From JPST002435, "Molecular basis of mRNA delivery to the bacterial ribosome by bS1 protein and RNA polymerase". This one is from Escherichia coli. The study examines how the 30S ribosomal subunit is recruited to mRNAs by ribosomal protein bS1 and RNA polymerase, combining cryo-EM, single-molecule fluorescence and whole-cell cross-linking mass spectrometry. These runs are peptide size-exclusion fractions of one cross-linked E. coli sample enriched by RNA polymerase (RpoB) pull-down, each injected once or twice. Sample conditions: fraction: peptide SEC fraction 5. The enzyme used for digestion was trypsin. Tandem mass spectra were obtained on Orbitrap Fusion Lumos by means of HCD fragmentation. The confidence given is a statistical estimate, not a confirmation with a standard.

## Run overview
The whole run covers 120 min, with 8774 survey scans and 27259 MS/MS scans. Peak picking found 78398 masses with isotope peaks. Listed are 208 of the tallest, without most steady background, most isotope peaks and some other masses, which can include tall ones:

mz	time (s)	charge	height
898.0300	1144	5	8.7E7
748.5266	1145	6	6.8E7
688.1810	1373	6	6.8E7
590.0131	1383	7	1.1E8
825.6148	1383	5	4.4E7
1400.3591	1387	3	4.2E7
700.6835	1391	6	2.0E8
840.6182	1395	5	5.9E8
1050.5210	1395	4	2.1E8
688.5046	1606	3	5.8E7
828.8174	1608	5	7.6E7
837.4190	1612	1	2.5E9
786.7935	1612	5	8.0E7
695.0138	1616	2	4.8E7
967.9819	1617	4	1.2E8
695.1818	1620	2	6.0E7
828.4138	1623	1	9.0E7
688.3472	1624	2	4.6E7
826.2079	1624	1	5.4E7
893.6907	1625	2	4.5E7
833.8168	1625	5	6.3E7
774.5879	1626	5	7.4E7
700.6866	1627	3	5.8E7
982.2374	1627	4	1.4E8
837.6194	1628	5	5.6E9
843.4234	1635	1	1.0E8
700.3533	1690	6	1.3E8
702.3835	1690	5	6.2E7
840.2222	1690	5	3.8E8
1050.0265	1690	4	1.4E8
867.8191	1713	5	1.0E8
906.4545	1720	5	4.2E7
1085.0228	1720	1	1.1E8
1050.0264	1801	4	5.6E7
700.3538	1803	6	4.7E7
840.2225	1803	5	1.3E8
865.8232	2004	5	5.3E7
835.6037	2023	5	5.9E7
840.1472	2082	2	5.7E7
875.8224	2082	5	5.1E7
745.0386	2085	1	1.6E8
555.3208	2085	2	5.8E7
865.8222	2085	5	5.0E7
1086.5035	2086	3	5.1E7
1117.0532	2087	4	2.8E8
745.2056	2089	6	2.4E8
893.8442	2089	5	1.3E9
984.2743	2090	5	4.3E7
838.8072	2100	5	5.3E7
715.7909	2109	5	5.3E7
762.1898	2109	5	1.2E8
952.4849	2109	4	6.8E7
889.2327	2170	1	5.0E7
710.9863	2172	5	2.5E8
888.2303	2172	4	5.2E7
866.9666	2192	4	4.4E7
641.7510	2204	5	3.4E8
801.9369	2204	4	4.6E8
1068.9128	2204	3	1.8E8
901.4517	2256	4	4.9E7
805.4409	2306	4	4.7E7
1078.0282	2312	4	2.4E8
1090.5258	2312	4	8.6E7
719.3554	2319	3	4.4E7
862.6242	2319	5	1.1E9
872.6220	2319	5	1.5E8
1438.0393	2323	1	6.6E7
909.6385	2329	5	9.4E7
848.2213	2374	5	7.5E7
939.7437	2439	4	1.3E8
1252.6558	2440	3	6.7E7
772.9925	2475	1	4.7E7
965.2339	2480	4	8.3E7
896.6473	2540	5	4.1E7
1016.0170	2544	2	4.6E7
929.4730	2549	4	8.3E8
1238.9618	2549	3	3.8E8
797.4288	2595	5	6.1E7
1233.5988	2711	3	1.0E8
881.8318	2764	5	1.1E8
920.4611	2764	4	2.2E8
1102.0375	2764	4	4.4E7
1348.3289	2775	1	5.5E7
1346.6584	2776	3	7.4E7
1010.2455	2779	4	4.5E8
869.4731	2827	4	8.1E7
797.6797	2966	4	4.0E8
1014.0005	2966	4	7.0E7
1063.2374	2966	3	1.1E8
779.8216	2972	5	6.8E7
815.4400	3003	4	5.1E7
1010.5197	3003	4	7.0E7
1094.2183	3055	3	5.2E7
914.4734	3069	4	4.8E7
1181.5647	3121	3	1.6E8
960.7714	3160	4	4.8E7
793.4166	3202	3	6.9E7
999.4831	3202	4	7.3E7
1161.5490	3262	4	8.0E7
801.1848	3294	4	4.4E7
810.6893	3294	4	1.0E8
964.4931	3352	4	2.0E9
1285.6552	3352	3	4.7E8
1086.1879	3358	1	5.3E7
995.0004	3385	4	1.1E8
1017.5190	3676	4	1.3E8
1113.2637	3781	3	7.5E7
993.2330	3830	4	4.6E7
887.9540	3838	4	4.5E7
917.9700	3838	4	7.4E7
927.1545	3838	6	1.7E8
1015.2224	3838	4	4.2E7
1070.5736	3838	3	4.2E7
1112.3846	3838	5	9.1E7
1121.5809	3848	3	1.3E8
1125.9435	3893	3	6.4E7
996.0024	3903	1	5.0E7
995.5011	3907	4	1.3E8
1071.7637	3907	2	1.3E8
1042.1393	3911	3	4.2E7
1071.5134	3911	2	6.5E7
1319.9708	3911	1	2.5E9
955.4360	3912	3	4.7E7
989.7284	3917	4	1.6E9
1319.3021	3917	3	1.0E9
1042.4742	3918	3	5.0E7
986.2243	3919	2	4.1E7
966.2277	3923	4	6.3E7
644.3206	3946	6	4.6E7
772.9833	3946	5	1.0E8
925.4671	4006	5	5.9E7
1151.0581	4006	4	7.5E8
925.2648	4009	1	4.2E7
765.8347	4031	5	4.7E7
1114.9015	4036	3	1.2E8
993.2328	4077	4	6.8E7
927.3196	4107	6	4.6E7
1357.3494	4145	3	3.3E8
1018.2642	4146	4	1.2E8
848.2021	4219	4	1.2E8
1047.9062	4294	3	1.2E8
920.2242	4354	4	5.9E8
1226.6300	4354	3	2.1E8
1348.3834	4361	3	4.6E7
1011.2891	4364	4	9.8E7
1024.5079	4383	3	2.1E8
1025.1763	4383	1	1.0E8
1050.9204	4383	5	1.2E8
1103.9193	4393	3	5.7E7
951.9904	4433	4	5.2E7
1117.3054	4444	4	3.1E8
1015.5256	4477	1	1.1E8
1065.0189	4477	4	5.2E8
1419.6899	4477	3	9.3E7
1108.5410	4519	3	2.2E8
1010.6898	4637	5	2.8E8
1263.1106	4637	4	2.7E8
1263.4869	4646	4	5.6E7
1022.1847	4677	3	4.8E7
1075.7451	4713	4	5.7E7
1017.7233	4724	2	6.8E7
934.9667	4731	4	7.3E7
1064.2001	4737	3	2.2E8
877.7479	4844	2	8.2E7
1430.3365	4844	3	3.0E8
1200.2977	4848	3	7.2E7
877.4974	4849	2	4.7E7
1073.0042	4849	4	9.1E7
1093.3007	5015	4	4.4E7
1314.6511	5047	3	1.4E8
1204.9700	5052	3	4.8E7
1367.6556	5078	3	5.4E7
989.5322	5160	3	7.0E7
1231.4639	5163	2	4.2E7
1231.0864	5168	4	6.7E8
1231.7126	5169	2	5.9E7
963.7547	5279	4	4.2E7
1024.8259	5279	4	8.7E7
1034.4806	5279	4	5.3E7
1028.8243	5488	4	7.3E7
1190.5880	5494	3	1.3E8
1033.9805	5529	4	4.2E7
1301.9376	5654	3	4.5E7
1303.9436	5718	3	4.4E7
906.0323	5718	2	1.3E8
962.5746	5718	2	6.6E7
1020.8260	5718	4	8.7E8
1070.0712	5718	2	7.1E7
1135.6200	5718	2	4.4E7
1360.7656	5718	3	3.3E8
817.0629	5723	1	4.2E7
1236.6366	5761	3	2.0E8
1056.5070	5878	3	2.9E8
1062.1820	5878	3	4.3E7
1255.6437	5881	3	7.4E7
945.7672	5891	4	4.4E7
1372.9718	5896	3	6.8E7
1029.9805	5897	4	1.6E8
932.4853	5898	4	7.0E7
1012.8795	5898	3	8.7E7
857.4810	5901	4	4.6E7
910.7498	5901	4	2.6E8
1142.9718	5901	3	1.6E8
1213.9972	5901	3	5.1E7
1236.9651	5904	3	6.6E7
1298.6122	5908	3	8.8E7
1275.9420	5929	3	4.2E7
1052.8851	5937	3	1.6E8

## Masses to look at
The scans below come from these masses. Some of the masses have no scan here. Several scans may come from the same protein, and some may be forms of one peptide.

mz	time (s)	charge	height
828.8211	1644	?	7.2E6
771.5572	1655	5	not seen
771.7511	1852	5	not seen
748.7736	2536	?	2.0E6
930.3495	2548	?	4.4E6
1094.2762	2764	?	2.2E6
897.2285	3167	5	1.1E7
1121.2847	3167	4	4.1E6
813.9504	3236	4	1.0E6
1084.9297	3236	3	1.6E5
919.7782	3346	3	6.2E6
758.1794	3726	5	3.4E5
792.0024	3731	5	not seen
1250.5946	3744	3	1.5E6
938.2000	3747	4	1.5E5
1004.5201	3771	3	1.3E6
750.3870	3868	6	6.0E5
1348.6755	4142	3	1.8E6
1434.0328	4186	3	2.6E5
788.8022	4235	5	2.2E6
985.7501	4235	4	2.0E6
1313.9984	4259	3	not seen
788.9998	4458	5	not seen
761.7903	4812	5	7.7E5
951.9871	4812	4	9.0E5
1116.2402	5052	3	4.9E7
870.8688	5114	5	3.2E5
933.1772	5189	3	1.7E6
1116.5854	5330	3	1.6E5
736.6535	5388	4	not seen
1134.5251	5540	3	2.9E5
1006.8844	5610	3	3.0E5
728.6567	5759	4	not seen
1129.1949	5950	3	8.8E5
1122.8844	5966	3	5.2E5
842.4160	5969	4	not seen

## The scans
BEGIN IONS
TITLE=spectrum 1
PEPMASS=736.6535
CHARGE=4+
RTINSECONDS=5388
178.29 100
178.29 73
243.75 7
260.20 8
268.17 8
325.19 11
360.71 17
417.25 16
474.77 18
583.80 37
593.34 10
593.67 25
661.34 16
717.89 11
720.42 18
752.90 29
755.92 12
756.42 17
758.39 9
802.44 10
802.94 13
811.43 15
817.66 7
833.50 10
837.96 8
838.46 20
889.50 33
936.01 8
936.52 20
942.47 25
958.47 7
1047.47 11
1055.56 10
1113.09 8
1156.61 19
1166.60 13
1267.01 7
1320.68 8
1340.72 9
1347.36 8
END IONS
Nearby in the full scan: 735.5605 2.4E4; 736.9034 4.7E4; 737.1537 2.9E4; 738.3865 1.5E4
Possible peptides: {"LRHELALDW(diox)PGIAVALTLMDDIAHLK": 0.90}
From: Chaperone modulatory protein CbpM (cbpM, P63265)
Labelled peaks: 260.20: y2; 268.17: internal-PGI; 325.19: b5^2; 360.71: b6^2; 417.25: b7^2; 474.77: b8^2; 583.80: b9^2; 593.34: y17^3; 720.42: b6; 752.90: b13^2; 755.92: y14^2; 756.42: y14^2 iso1; 802.44: b14^2; 802.94: b14^2 iso1; 811.43: y7; 833.50: b7; 837.96: b15^2; 889.50: y17^2; 936.01: b17-18^2; 942.47: y8; 1055.56: y9; 1156.61: y10; 1166.60: b9; 1320.68: b11; 1340.72: y12

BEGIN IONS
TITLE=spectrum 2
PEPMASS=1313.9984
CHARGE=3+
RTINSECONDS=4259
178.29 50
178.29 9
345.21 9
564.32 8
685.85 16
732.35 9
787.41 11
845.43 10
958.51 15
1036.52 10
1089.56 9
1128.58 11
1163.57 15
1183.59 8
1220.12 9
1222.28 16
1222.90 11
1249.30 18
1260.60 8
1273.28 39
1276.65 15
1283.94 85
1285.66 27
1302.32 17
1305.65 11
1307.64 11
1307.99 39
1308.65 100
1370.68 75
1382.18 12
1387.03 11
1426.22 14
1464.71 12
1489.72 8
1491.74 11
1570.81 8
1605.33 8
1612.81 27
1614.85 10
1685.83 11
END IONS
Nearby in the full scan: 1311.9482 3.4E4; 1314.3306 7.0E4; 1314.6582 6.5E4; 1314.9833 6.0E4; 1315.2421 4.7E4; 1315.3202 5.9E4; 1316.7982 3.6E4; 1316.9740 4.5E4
Possible peptides: {"GHHTDIAIIMGLAGNLPDTVDIDSIPSFIQDVNTHGR": 0.90}
From: L-serine dehydratase 2 (sdaB, P30744)
Labelled peaks: 685.85: y12^2; 732.35: b7; 845.43: b8; 958.51: b9; 1089.56: b10; 1163.57: y21^2; 1220.12: y22^2; 1249.30: y35^3; 1276.65: b25-18^2; 1285.66: b25^2; 1305.65: y24^2; 1307.99: precursor-18^3; 1370.68: y12; 1426.22: y27^2; 1491.74: y28^2; 1570.81: y14; 1614.85: b16; 1685.83: y15

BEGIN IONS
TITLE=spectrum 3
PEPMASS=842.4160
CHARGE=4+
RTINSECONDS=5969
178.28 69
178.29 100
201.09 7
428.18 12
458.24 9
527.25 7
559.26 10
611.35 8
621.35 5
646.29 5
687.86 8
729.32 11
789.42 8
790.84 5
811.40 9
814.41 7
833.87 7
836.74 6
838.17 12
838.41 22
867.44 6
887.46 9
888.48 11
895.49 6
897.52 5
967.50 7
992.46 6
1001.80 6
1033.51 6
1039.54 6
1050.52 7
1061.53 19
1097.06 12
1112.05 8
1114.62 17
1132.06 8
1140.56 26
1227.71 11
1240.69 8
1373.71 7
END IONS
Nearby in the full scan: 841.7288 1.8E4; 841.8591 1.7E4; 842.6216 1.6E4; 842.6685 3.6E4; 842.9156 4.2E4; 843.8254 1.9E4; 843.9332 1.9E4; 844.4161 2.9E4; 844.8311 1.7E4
Possible peptides: {"AESGALSTGEAIGTGMSILVMVVQSWEDESRR": 0.60}
From: Chromosome partition protein MukB (mukB, Q8XDG0), if the peptide is right
Labelled peaks: 201.09: b2; 838.17: precursor-17^4; 838.41: precursor-17^4 iso1; 867.44: y14^2; 967.50: y16^2; 1061.53: y18^2; 1112.05: y19^2; 1132.06: y20-17^2; 1140.56: y20^2

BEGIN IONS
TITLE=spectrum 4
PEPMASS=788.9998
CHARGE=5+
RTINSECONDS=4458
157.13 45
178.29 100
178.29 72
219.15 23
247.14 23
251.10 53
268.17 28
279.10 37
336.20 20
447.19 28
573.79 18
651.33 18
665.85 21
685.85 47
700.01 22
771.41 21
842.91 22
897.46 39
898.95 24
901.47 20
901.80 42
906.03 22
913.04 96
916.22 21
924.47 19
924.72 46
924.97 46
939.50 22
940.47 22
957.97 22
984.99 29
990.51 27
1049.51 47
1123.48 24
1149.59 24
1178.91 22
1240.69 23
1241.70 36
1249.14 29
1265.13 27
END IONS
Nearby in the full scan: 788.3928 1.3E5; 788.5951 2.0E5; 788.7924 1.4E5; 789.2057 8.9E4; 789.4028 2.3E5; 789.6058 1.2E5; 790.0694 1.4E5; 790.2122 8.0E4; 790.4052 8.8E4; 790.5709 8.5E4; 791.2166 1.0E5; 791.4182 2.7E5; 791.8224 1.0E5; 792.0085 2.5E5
Possible peptides: unidentified

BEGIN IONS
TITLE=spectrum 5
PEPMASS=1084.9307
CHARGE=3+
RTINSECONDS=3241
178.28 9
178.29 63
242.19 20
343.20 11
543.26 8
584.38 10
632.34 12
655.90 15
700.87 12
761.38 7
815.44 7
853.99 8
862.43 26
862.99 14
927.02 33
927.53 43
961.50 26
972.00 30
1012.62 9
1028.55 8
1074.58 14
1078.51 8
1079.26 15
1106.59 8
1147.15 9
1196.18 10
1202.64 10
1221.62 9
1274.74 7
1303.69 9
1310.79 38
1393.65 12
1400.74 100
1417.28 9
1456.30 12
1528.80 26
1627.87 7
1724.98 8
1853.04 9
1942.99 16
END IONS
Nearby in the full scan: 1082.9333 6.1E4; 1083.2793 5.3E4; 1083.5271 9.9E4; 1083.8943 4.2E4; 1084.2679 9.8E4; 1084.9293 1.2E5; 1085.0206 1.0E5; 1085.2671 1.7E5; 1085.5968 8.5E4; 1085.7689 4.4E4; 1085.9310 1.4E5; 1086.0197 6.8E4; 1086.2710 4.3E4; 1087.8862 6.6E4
Possible peptides: {"KVDIKPFAIQGLPMSVQPTQLVTETLNER": 0.99}
From: Chromosome partition protein MukB (mukB, Q8XDG0)
Labelled peaks: 242.19: internal-IK; 343.20: b3; 543.26: internal-PMSVQ; 584.38: b5; 632.34: y5; 655.90: b12^2; 700.87: y12^2; 761.38: y6; 853.99: b16-18^2; 862.43: y7; 862.99: b16^2; 927.02: b17^2; 927.53: b17^2 iso1; 961.50: y8; 972.00: y17^2; 1012.62: b9; 1028.55: y18^2; 1074.58: y9; 1079.26: precursor-17^3; 1196.18: b22^2; 1202.64: y10; 1303.69: y11; 1310.79: b12; 1400.74: y12; 1528.80: y13; 1627.87: y14; 1724.98: b16; 1853.04: b17; 1942.99: y17

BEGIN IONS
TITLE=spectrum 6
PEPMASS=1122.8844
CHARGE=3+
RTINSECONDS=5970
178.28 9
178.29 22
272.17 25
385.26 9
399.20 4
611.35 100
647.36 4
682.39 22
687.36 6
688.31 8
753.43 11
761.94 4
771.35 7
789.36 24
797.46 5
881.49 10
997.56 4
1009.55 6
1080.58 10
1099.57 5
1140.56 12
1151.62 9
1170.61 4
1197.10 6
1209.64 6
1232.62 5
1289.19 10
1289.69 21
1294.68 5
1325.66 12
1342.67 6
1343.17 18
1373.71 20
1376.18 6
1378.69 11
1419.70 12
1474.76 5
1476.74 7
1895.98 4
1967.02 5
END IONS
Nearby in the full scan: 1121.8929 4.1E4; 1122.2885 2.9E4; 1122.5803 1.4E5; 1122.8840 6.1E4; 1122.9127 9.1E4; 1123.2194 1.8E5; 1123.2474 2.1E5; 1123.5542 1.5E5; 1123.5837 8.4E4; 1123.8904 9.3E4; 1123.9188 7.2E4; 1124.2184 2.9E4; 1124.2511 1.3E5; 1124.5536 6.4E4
Possible peptides: {"AESGALSTGEAIGTGMSILVMVVQSWEDESRR": 0.60}
From: Chromosome partition protein MukB (mukB, Q8XDG0), if the peptide is right
Labelled peaks: 1140.56: y20^2; 1197.10: y21^2; 1232.62: y22^2; 1325.66: y24^2; 1376.18: y25^2; 1419.70: y26^2

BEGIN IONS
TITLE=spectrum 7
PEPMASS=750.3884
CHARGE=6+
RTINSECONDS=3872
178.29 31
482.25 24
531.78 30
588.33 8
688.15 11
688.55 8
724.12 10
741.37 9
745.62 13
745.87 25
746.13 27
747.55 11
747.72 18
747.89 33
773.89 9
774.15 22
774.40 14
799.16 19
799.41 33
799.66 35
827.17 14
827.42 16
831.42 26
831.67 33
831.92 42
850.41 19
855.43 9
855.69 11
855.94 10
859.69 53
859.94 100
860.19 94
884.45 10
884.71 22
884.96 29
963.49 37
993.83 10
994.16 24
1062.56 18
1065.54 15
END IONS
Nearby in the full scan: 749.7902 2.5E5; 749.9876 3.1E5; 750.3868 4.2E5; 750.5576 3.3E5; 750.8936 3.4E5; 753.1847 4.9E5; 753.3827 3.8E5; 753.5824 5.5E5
Possible peptides: {"ATHPTVENLVLETISLEYHEVLSAAFGHQVEENKHNALEK": 0.60}
From: Hydrogenase-2 small chain (hybO, P69743), if the peptide is right
Labelled peaks: 482.25: b9^2; 531.78: b10^2; 588.33: b11^2; 747.55: precursor-17^6; 747.72: precursor-17^6 iso1; 747.89: precursor-17^6 iso2; 850.41: b8; 963.49: b9; 993.83: y26^3; 994.16: y26^3 iso1; 1062.56: b10; 1065.54: y9-17

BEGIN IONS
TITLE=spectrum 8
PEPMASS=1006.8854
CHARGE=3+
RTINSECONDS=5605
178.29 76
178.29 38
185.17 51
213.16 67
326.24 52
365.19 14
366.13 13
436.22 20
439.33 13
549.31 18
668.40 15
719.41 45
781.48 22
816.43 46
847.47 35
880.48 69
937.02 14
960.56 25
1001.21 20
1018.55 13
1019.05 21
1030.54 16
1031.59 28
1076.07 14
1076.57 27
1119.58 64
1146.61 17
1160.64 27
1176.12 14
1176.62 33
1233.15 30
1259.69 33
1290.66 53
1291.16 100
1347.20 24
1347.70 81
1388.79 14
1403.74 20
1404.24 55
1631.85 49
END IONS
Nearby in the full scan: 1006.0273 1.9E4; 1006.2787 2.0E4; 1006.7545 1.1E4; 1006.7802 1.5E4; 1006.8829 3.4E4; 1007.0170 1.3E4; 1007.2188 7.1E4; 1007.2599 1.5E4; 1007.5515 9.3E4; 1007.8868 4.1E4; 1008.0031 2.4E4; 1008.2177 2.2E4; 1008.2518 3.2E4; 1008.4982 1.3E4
Possible peptides: {"VLLLDNLSDYIKPGMSVEAIQGIIASMK": 0.99}
From: Pole-localizer protein TmaR (tmaR, P0A8M8)
Labelled peaks: 185.17: a2; 213.16: b2; 326.24: b3; 365.19: y3; 366.13: internal-SDY; 436.22: y4; 439.33: b4; 549.31: y5; 668.40: b6; 719.41: y7; 781.48: b7; 816.43: y16^2; 847.47: y8; 880.48: b16^2; 937.02: y18^2; 960.56: y9; 1001.21: precursor-17^3; 1018.55: y19^2; 1019.05: y19^2 iso1; 1031.59: y10; 1076.07: y20^2; 1076.57: y20^2 iso1; 1119.58: y21^2; 1146.61: b10; 1160.64: y11; 1176.12: y22^2; 1176.62: y22^2 iso1; 1233.15: y23^2; 1259.69: b11; 1290.66: y24^2; 1291.16: y24^2 iso1; 1347.20: y25^2; 1403.74: y26^2; 1404.24: y26^2 iso1; 1631.85: y16

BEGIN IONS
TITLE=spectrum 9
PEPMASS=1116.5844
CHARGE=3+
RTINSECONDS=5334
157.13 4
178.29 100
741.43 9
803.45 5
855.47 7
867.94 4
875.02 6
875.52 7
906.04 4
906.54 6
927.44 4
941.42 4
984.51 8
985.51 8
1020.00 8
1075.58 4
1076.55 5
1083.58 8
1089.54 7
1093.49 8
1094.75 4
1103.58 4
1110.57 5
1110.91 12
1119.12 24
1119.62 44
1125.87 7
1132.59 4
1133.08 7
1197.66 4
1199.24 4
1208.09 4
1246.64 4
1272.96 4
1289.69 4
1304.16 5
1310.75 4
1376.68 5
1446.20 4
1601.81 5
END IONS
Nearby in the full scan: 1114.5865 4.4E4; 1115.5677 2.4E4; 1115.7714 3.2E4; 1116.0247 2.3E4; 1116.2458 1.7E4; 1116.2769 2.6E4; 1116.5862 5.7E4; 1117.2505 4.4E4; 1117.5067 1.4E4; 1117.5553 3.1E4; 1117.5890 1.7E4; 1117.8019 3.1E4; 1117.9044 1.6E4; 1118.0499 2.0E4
Possible peptides: {"VHFQQADDDN(deam)DVAVSLVIALIVENPQQQLK": 0.20, "VHFQQADDDNDVAVSLVIALIVENPQQQLK at M+1": 0.15}
From: PTS system galactitol-specific EIIA component (gatA, P69814), if the peptide is right
Labelled peaks under the best match: 741.43: y6; 855.47: y7; 941.42: b8; 984.51: y8; 985.51: y8 iso1; 1020.00: b19^2; 1076.55: b20^2; 1083.58: y9; 1110.57: precursor-18^3; 1110.91: precursor-17^3; 1133.08: b21^2; 1304.16: b24^2

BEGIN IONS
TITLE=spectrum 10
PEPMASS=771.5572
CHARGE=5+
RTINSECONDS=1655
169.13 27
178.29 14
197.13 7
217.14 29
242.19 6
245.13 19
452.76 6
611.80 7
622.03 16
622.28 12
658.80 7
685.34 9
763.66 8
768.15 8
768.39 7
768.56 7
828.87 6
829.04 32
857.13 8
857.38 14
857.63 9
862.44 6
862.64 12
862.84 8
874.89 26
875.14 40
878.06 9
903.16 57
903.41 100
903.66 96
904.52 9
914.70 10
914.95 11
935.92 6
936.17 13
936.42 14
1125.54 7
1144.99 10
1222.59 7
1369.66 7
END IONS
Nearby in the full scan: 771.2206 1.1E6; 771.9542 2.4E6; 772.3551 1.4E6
Possible peptides: {"LMLANGQHEVEFPVDQC(cam)MNFHADNLSLHENGMR": 0.60}
From: L-serine dehydratase 2 (sdaB, P30744), if the peptide is right
Labelled peaks: 217.14: a2; 245.13: b2; 611.80: b11^2; 685.34: b12^2; 763.66: y19^3; 768.15: precursor-17^5; 829.04: y21^3; 878.06: y22^3; 1144.99: y19^2; 1222.59: b11; 1369.66: b12

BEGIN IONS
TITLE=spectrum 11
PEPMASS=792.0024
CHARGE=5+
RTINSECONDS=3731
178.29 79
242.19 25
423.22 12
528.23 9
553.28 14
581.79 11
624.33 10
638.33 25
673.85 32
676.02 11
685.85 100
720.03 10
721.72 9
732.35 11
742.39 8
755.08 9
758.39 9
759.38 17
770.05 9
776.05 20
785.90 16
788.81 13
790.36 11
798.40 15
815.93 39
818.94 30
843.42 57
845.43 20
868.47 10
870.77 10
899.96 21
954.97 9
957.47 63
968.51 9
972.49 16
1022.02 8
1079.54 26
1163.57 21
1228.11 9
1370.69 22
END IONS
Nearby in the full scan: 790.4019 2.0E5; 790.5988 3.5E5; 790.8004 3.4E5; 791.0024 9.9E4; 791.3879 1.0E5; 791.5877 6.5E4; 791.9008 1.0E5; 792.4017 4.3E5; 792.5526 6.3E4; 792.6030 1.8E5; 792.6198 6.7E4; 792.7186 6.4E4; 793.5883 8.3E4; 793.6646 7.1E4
Relative to scan 2, this peptide measures about 16.00 Da heavier. Shared peaks include that scan's b7, b8, y12, y12^2 and y21^2.
Possible peptides: {"GHHTDIAIIM(ox)GLAGNLPDTVDIDSIPSFIQDVNTHGR": 0.90}
From: L-serine dehydratase 2 (sdaB, P30744)
Labelled peaks: 423.22: b8^2; 528.23: internal-PDTVD; 553.28: b10^2; 581.79: b11^2; 638.33: b12^2; 673.85: b13^2; 685.85: y12^2; 720.03: b21^3; 732.35: b7; 742.39: y13^2; 759.38: b15^2; 776.05: y21^3; 785.90: y14^2; 815.93: b16^2; 843.42: y15^2; 845.43: b8; 870.77: y24^3; 899.96: y16^2; 957.47: y17^2; 972.49: b19^2; 1022.02: b20^2; 1079.54: b21^2; 1163.57: y21^2; 1228.11: b24-18^2; 1370.69: y12

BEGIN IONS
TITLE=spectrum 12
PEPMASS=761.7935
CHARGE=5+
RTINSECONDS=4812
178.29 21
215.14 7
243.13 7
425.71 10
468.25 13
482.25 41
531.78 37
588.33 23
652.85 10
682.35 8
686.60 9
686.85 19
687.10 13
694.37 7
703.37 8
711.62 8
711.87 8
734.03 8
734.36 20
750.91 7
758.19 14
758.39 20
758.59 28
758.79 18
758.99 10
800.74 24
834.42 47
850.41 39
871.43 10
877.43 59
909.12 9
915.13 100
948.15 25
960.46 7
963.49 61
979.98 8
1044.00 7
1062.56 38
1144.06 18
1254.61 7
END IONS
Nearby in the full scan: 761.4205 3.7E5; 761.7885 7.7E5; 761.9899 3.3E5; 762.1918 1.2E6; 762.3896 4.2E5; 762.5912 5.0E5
Possible peptides: {"ATHPTVENLVLETISLEYHEVLSAAFGHQVEENK": 0.90}
From: Hydrogenase-2 small chain (hybO, P69743)
Labelled peaks: 215.14: internal-TI; 243.13: internal-LE; 425.71: b8^2; 482.25: b9^2; 531.78: b10^2; 588.33: b11^2; 652.85: b12^2; 694.37: b13-18^2; 703.37: b13^2; 734.03: y19^3; 734.36: y19^3 iso1; 750.91: b14-18^2; 758.19: precursor-18^5; 758.39: precursor-17^5; 758.59: precursor-17^5 iso1; 758.79: precursor-17^5 iso2; 758.99: precursor-17^5 iso3; 800.74: y21^3; 834.42: y22^3; 850.41: b8; 877.43: y23^3; 915.13: y24^3; 948.15: y25^3; 963.49: b9; 1044.00: y18^2; 1062.56: b10; 1144.06: y20^2

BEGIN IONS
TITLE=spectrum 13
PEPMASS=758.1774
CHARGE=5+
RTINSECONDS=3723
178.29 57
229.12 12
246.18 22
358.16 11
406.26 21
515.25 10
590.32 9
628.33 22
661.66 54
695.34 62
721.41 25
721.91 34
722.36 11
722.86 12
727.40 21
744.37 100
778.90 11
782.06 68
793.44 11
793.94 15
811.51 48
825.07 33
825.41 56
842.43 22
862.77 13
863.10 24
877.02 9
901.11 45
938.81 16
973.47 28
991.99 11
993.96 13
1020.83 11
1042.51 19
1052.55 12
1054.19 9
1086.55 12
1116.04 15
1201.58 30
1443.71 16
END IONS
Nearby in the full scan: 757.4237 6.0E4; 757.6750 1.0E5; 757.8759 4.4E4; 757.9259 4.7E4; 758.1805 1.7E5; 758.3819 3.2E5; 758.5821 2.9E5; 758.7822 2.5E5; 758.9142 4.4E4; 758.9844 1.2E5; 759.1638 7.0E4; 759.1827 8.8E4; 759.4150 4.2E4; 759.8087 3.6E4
Possible peptides: {"AAIDSGLVDMIDLELFTGDDQVKETVAYAHAHDVK": 0.90}
From: 3-dehydroquinate dehydratase (aroD, Q8X5X7)
Labelled peaks: 229.12: internal-ID; 246.18: y2; 358.16: internal-DLE; 515.25: b6; 628.33: b7; 661.66: y18^3; 695.34: y19^3; 727.40: b8; 744.37: y20^3; 782.06: y21^3; 825.07: y22^3; 825.41: y22^3 iso1; 842.43: b9; 862.77: y23^3; 863.10: y23^3 iso1; 901.11: y24^3; 938.81: y25^3; 973.47: b10; 991.99: y18^2; 1020.83: y27^3; 1042.51: y19^2; 1086.55: b11; 1116.04: y20^2; 1201.58: b12; 1443.71: b14

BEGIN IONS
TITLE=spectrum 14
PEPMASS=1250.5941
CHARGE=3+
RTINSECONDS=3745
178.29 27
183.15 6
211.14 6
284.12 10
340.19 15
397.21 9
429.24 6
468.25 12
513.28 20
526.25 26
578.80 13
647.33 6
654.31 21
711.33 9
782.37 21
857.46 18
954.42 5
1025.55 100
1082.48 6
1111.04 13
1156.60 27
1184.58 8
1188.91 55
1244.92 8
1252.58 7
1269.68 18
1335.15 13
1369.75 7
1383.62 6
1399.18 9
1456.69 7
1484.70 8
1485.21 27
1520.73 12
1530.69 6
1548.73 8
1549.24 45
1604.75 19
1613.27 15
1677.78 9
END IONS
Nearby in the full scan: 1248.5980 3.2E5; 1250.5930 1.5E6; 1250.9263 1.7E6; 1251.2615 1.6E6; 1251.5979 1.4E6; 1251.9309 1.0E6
Possible peptides: {"ADPLEQGAGDQGLMFGYATNETDVLMPAPITYAHR": 0.90}
From: S-adenosylmethionine synthase (metK, P0A819)
Labelled peaks: 183.15: internal-PL-28; 211.14: internal-PL; 284.12: b3; 340.19: internal-PLE; 397.21: b4; 429.24: y7^2; 468.25: internal-PLEQ; 513.28: y9^2; 526.25: b5; 578.80: y10^2; 647.33: y5; 654.31: b6; 711.33: b7; 782.37: b8; 857.46: y7; 954.42: b10; 1025.55: y9; 1082.48: b11; 1156.60: y10; 1244.92: precursor-17^3; 1252.58: b13; 1269.68: y11; 1383.62: b14; 1484.70: y27^2; 1485.21: y27^2 iso1; 1530.69: b15; 1548.73: y29^2

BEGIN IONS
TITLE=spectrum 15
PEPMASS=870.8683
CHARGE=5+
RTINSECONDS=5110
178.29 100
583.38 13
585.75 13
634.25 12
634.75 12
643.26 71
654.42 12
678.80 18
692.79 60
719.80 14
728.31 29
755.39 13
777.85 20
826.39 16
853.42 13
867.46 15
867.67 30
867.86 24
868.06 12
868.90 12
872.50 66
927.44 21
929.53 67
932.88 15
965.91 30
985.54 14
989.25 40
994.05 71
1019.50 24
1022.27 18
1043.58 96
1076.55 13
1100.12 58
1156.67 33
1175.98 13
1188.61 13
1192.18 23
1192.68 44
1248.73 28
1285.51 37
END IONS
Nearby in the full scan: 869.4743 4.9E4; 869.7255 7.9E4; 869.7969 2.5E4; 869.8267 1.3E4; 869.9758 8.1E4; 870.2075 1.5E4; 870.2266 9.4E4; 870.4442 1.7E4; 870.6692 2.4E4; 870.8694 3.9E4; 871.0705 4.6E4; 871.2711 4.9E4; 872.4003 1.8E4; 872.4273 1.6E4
Possible peptides: no peptide assigned

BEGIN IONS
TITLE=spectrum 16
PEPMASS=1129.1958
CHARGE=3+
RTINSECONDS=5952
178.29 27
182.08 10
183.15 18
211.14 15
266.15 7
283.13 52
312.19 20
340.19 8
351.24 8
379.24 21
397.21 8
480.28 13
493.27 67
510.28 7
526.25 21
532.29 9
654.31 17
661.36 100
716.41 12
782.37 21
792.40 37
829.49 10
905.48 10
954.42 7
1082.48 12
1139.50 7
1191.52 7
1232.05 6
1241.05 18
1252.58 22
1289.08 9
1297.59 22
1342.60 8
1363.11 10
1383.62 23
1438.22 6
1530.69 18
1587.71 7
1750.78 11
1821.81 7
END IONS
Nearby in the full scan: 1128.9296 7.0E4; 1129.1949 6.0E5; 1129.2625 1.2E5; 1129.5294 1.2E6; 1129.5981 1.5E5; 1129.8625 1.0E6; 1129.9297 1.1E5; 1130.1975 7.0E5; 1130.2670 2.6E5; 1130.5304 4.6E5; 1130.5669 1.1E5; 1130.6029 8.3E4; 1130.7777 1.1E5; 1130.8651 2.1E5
Against scan 14, this peptide measures about 364.19 Da lighter. Shared peaks include that scan's b5, b6, b8, b10, b11, b13, b14 and b15. Shifted by that mass: scan 14's y5 to 283.13 (y2 here), y7 to 493.27 (y4 here), y9 to 661.36 (y6 here), y10 to 792.40 (y7 here), y11 to 905.48 (y8 here).
Possible peptides: {"ADPLEQGAGDQGLMFGYATNETDVLMPAPITY": 0.99}
From: S-adenosylmethionine synthase (metK, P0A819)
Labelled peaks: 182.08: y1; 183.15: internal-PL-28; 211.14: internal-PL; 266.15: internal-PAP; 283.13: y2; 312.19: internal-PIT; 340.19: internal-PLE; 379.24: internal-PAPI; 397.21: b4; 480.28: internal-PAPIT; 493.27: y4; 526.25: b5; 654.31: b6; 661.36: y6; 782.37: b8; 792.40: y7; 905.48: y8; 954.42: b10; 1082.48: b11; 1139.50: b12; 1252.58: b13; 1383.62: b14; 1530.69: b15; 1587.71: b16; 1750.78: b17; 1821.81: b18

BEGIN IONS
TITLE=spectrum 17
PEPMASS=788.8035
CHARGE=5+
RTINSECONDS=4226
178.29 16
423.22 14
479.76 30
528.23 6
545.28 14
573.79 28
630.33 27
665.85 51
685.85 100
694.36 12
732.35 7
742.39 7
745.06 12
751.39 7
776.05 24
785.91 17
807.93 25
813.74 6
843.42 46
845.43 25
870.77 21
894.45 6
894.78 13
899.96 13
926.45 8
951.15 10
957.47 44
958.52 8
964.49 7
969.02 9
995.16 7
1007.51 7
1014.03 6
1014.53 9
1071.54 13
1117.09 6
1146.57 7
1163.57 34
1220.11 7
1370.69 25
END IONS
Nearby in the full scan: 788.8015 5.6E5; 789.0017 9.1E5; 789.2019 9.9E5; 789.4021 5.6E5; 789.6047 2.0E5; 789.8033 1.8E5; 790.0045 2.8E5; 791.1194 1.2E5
Same neutral mass as scan 2, at another charge. Shared peaks include scan 2's b7, b8, b9, y12, y12^2, y21^2 and y22^2.
Possible peptides: {"GHHTDIAIIMGLAGNLPDTVDIDSIPSFIQDVNTHGR": 0.99}
From: L-serine dehydratase 2 (sdaB, P30744)
Labelled peaks: 423.22: b8^2; 479.76: b9^2; 528.23: internal-PDTVD; 545.28: b10^2; 573.79: b11^2; 630.33: b12^2; 665.85: b13^2; 685.85: y12^2; 694.36: b14^2; 732.35: b7; 742.39: y13^2; 751.39: b15^2; 776.05: y21^3; 785.91: y14^2; 807.93: b16^2; 813.74: y22^3; 843.42: y15^2; 845.43: b8; 870.77: y24^3; 894.45: y25^3; 894.78: y25^3 iso1; 899.96: y16^2; 926.45: y8; 951.15: y27^3; 957.47: y17^2; 958.52: b9; 964.49: b19^2; 1014.03: b20^2; 1014.53: b20^2 iso1; 1071.54: b21^2; 1146.57: b11; 1163.57: y21^2; 1220.11: y22^2; 1370.69: y12

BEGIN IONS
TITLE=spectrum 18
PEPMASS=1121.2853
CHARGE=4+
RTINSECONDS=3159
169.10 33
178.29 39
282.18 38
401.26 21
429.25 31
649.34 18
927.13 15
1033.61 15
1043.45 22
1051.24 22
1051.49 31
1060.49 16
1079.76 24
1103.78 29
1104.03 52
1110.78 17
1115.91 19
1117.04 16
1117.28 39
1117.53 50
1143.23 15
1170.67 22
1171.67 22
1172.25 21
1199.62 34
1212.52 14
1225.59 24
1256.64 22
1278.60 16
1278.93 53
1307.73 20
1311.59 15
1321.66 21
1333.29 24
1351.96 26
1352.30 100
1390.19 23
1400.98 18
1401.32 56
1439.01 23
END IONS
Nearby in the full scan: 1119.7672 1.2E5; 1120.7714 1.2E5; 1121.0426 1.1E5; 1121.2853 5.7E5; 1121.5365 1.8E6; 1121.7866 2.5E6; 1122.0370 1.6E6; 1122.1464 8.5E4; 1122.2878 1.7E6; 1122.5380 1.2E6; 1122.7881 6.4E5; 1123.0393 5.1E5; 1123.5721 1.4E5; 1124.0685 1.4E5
Possible peptides: {"APLFGYC(cam)C(cam)SGVVYTEHENPEETMYQVLHHQFVASALAVK": 0.90}
From: 6-phospho-beta-glucosidase BglA (bglA, Q46829)
Labelled peaks: 169.10: b2; 282.18: b3; 401.26: a4; 429.25: b4; 649.34: b6; 1033.61: y10; 1117.04: precursor-17^4; 1117.28: precursor-17^4 iso1; 1117.53: precursor-17^4 iso2; 1170.67: y11; 1171.67: y11 iso1; 1199.62: y21^2; 1212.52: b11; 1256.64: y22^2; 1278.60: y33^3; 1278.93: y33^3 iso1; 1307.73: y12; 1311.59: b12; 1351.96: y35^3; 1352.30: y35^3 iso1; 1400.98: y36^3; 1401.32: y36^3 iso1

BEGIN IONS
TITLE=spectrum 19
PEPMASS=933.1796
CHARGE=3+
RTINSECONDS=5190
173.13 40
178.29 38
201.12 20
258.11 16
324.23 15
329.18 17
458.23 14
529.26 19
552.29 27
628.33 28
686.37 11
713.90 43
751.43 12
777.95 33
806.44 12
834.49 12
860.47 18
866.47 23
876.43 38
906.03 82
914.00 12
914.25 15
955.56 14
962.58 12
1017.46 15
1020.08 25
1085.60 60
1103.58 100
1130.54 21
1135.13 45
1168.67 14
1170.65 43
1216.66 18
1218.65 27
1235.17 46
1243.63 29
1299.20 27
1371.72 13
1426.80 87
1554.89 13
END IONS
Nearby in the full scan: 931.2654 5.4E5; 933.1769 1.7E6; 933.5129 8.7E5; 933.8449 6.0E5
Possible peptides: {"SLQEAVMEEIIKPILPAEWLTSATK": 0.99}
From: S-adenosylmethionine synthase (metK, P0A819)
Labelled peaks: 173.13: a2; 201.12: b2; 258.11: internal-QE; 324.23: internal-PIL; 329.18: b3; 458.23: b4; 529.26: b5; 552.29: y10^2; 628.33: b6; 686.37: b12^2; 713.90: y13^2; 777.95: y14^2; 806.44: y7; 834.49: y15^2; 866.47: y23^3; 955.56: y17^2; 1017.46: b9; 1020.08: y18^2; 1085.60: y19^2; 1103.58: y10; 1130.54: b10; 1135.13: y20^2; 1170.65: y21^2; 1216.66: y11; 1235.17: y22^2; 1243.63: b11; 1299.20: y23^2; 1371.72: b12; 1426.80: y13; 1554.89: y14

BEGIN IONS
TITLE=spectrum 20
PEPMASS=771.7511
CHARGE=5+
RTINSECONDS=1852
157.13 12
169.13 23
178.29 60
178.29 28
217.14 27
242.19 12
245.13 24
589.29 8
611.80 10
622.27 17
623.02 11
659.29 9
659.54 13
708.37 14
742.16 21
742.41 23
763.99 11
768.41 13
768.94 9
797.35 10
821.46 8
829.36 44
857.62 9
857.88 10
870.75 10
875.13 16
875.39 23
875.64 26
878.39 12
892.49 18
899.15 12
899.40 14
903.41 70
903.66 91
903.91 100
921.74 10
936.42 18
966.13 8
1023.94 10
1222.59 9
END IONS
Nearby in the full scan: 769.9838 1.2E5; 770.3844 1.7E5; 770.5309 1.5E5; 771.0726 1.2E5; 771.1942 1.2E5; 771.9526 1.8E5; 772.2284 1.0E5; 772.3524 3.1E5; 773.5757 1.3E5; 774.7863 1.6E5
Possible peptides: {"LMLANGQHEVEFPVDQC(cam)MNFHADNLSLHEN(deam)GMR": 0.30, "LMLANGQHEVEFPVDQC(cam)MN(deam)FHADNLSLHENGMR": 0.10, "LMLANGQHEVEFPVDQC(cam)MNFHADN(deam)LSLHENGMR": 0.05}
From: L-serine dehydratase 2 (sdaB, P30744), if the peptide is right
Labelled peaks under the best match: 217.14: a2; 245.13: b2; 611.80: b11^2; 763.99: y19^3; 829.36: y21^3; 1023.94: y17^2; 1222.59: b11

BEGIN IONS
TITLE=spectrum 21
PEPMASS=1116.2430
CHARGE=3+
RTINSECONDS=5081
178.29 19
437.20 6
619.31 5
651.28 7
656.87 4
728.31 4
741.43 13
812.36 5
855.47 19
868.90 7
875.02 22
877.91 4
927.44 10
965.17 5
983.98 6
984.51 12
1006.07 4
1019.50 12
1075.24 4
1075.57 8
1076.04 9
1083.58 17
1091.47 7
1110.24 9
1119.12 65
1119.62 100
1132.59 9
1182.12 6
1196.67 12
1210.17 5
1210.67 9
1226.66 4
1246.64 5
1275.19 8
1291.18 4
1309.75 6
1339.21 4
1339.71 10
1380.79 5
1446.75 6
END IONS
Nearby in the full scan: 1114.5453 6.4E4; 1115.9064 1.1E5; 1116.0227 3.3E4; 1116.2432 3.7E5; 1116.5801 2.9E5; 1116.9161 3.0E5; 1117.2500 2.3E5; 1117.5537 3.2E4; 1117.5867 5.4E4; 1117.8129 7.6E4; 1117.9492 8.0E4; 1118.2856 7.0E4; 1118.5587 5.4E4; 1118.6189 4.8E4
Possible peptides: {"VHFQQADDDNDVAVSLVIALIVENPQQQLK": 0.90}
From: PTS system galactitol-specific EIIA component (gatA, P69814)
Labelled peaks: 728.31: b13^2; 741.43: y6; 812.36: b15-18^2; 855.47: y7; 868.90: b16-18^2; 877.91: b16^2; 927.44: b17^2; 983.98: b18^2; 984.51: y8; 1019.50: b19^2; 1076.04: b20^2; 1083.58: y9; 1110.24: precursor-18^3; 1132.59: b21^2; 1182.12: b22^2; 1196.67: y10; 1246.64: b23^2; 1309.75: y11; 1380.79: y12

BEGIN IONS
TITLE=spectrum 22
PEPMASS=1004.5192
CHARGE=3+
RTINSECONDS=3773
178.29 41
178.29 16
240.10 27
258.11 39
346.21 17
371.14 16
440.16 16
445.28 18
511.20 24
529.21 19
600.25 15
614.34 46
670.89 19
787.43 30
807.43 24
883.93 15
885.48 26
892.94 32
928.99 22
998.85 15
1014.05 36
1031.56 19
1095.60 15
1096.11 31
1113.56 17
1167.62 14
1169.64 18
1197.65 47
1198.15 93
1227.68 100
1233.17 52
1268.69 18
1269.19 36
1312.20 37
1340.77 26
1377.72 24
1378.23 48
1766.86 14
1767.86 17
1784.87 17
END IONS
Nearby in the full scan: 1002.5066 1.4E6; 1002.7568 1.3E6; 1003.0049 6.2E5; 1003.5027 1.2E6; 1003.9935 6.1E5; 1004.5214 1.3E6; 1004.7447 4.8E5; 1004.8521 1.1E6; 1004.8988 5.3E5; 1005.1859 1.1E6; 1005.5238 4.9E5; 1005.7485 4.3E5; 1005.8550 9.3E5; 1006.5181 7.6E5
Possible peptides: {"EQMSAAGFTLAGADHAIIPVMLGDAVVAQK": 0.90}
From: 2-amino-3-ketobutyrate coenzyme A ligase (kbl, P0AB78)
Labelled peaks: 240.10: b2-18; 258.11: b2; 346.21: y3; 371.14: b3-18; 445.28: y4; 529.21: b5-18; 600.25: b6-18; 614.34: y12^2; 670.89: y13^2; 787.43: y8; 883.93: b18-18^2; 892.94: b18^2; 998.85: precursor-17^3; 1031.56: y10; 1095.60: y22^2; 1096.11: y22^2 iso1; 1197.65: y24^2; 1198.15: y24^2 iso1; 1227.68: y12; 1233.17: y25^2; 1268.69: y26^2; 1269.19: y26^2 iso1; 1312.20: y27^2; 1340.77: y13; 1377.72: y28^2; 1378.23: y28^2 iso1; 1766.86: b18-18; 1767.86: b18-18 iso1; 1784.87: b18

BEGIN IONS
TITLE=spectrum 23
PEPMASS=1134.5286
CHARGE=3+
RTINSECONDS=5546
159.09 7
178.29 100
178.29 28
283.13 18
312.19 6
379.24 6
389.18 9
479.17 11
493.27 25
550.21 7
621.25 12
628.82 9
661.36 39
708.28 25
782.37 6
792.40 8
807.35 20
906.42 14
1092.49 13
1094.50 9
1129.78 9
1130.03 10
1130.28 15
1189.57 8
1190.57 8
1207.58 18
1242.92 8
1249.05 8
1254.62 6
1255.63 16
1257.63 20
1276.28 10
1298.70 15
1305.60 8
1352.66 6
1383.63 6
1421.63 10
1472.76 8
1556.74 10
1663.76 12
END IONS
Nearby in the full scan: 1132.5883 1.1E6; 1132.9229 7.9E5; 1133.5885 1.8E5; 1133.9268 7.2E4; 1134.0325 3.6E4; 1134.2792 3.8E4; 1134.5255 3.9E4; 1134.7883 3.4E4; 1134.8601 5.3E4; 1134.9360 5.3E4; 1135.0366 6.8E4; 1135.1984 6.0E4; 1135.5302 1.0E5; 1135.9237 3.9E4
Against scan 16, this peptide measures about 16.00 Da heavier. The peaks in common include scan 16's b8, y2, y4, y6 and y7.
Possible peptides: {"ADPLEQGAGDQGLM(ox)FGYATNETDVLMPAPITY": 0.60}
From: S-adenosylmethionine synthase (metK, P0A819), if the peptide is right
Labelled peaks: 283.13: y2; 493.27: y4; 661.36: y6; 782.37: b8; 792.40: y7

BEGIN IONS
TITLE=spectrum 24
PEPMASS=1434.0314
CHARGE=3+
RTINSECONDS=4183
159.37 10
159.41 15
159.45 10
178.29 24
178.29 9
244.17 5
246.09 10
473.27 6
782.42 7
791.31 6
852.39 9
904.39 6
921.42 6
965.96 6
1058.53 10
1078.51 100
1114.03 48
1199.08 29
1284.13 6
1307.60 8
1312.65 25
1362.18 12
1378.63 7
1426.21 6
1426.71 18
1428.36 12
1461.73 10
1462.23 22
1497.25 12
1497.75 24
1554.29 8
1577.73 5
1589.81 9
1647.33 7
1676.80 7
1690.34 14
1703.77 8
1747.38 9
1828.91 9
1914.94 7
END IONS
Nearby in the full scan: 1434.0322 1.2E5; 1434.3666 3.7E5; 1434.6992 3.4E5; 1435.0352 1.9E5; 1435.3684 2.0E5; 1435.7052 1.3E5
Possible peptides: unknown

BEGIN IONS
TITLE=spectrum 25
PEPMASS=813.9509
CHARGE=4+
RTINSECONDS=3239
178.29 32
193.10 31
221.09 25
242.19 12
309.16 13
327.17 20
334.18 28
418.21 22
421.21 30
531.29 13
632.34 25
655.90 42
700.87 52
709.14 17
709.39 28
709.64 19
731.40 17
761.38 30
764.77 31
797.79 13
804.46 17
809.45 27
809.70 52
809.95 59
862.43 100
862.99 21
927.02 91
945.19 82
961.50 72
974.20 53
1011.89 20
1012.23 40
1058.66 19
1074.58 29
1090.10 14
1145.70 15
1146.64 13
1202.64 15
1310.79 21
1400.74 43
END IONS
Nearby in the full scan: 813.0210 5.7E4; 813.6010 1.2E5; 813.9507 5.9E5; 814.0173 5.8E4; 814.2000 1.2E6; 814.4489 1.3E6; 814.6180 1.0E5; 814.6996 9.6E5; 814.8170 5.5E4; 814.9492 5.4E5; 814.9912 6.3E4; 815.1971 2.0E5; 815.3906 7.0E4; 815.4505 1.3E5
The same neutral mass as scan 5, in a different charge state and at about the same time. Recurring here: that scan's y5, y6, y7, y8, y9, y10, y12 and y12^2.
Possible peptides: {"KVDIKPFAIQGLPMSVQPTQLVTETLNER": 0.90}
From: Chromosome partition protein MukB (mukB, Q8XDG0)
Labelled peaks: 242.19: internal-IK; 309.16: internal-QPT-18; 327.17: internal-QPT; 418.21: y3; 531.29: y4; 632.34: y5; 655.90: b12^2; 700.87: y12^2; 761.38: y6; 764.77: b21^3; 797.79: b22^3; 804.46: b15-18^2; 809.45: precursor-18^4; 809.70: precursor-17^4; 809.95: precursor-17^4 iso1; 862.43: y7; 862.99: b16^2; 927.02: b17^2; 961.50: y8; 1074.58: y9; 1090.10: b20^2; 1146.64: b21^2; 1202.64: y10; 1310.79: b12; 1400.74: y12

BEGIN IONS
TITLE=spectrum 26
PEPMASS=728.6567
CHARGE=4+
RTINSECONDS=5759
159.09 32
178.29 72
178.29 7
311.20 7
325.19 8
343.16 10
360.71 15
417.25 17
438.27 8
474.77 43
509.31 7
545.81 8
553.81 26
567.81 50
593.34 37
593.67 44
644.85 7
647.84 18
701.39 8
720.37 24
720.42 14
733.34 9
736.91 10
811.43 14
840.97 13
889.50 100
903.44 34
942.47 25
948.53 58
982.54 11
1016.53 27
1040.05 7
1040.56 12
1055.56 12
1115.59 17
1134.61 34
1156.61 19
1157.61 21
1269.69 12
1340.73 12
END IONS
Against scan 1, this peptide measures about 31.99 Da lighter. Recurring here: scan 1's b8^2, y7, y8, y9, y10, y12, y17^2 and y17^3. Shifted by that mass, divided by the ion's charge: scan 1's b9 to 1134.61, b9^2 to 567.81, b13^2 to 736.91.
Possible peptides: {"LRHELALDWPGIAVALTLMDDIAHLK": 0.99}
From: Chaperone modulatory protein CbpM (cbpM, P63265)
Labelled peaks: 159.09: Imm-W; 325.19: b5^2; 360.71: b6^2; 417.25: b7^2; 438.27: internal-PGIAV; 474.77: b8^2; 509.31: internal-PGIAVA; 567.81: b9^2; 593.34: y17^3; 593.67: y17^3 iso1; 644.85: b11^2; 701.39: b12^2; 720.42: b6; 736.91: b13^2; 811.43: y7; 840.97: y16^2; 889.50: y17^2; 942.47: y8; 948.53: b8; 982.54: y18^2; 1040.05: y19^2; 1040.56: y19^2 iso1; 1055.56: y9; 1134.61: b9; 1156.61: y10; 1157.61: b21-17^2; 1269.69: y11; 1340.73: y12

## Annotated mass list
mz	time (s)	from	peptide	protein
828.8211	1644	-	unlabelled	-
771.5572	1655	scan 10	LMLANGQHEVEFPVDQC(cam)MNFHADNLSLHENGMR (uncertain)	sdaB, if the peptide is right
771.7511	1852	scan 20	LMLANGQHEVEFPVDQC(cam)MNFHADNLSLHEN(deam)GMR (only a guess)	sdaB, if the peptide is right
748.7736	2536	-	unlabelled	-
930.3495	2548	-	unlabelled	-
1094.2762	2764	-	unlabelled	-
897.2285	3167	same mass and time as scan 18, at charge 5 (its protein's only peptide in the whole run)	APLFGYC(cam)C(cam)SGVVYTEHENPEETMYQVLHHQFVASALAVK	bglA (rests on one peptide)
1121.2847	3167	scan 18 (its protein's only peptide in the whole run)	APLFGYC(cam)C(cam)SGVVYTEHENPEETMYQVLHHQFVASALAVK	bglA (rests on one peptide)
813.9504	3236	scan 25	KVDIKPFAIQGLPMSVQPTQLVTETLNER	mukB
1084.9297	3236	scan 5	KVDIKPFAIQGLPMSVQPTQLVTETLNER	mukB
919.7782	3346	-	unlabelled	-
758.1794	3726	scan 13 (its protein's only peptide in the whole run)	AAIDSGLVDMIDLELFTGDDQVKETVAYAHAHDVK	aroD (rests on one peptide)
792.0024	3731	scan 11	GHHTDIAIIM(ox)GLAGNLPDTVDIDSIPSFIQDVNTHGR	sdaB
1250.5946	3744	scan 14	ADPLEQGAGDQGLMFGYATNETDVLMPAPITYAHR	metK
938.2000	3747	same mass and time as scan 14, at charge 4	ADPLEQGAGDQGLMFGYATNETDVLMPAPITYAHR	metK
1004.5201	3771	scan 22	EQMSAAGFTLAGADHAIIPVMLGDAVVAQK	kbl
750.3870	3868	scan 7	ATHPTVENLVLETISLEYHEVLSAAFGHQVEENKHNALEK (uncertain)	hybO, if the peptide is right
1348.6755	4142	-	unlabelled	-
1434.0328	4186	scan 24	unlabelled	-
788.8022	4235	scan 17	GHHTDIAIIMGLAGNLPDTVDIDSIPSFIQDVNTHGR	sdaB
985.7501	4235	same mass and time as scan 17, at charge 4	GHHTDIAIIMGLAGNLPDTVDIDSIPSFIQDVNTHGR	sdaB
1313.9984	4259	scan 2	GHHTDIAIIMGLAGNLPDTVDIDSIPSFIQDVNTHGR	sdaB
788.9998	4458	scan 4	unlabelled	-
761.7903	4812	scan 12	ATHPTVENLVLETISLEYHEVLSAAFGHQVEENK	hybO
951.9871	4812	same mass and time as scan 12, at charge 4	ATHPTVENLVLETISLEYHEVLSAAFGHQVEENK	hybO
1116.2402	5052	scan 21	VHFQQADDDNDVAVSLVIALIVENPQQQLK	gatA
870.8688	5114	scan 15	unlabelled	-
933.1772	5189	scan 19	SLQEAVMEEIIKPILPAEWLTSATK	metK
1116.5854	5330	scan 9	VHFQQADDDN(deam)DVAVSLVIALIVENPQQQLK (only a guess)	gatA, if the peptide is right
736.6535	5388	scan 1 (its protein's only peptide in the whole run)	LRHELALDW(diox)PGIAVALTLMDDIAHLK	cbpM (rests on one peptide)
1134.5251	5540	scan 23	ADPLEQGAGDQGLM(ox)FGYATNETDVLMPAPITY (uncertain)	metK, if the peptide is right
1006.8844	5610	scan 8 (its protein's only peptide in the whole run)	VLLLDNLSDYIKPGMSVEAIQGIIASMK	tmaR (rests on one peptide)
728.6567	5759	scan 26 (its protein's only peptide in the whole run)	LRHELALDWPGIAVALTLMDDIAHLK	cbpM (rests on one peptide)
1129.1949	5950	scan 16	ADPLEQGAGDQGLMFGYATNETDVLMPAPITY	metK
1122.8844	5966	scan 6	AESGALSTGEAIGTGMSILVMVVQSWEDESRR (uncertain)	mukB, if the peptide is right
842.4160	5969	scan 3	AESGALSTGEAIGTGMSILVMVVQSWEDESRR (uncertain)	mukB, if the peptide is right

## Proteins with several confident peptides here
- Scans 14, 16 and 19: 3 peptides of S-adenosylmethionine synthase (metK, P0A819). These scans cover residues 110-144 and 198-222 of its 384 residues. Scan 23 may belong here too.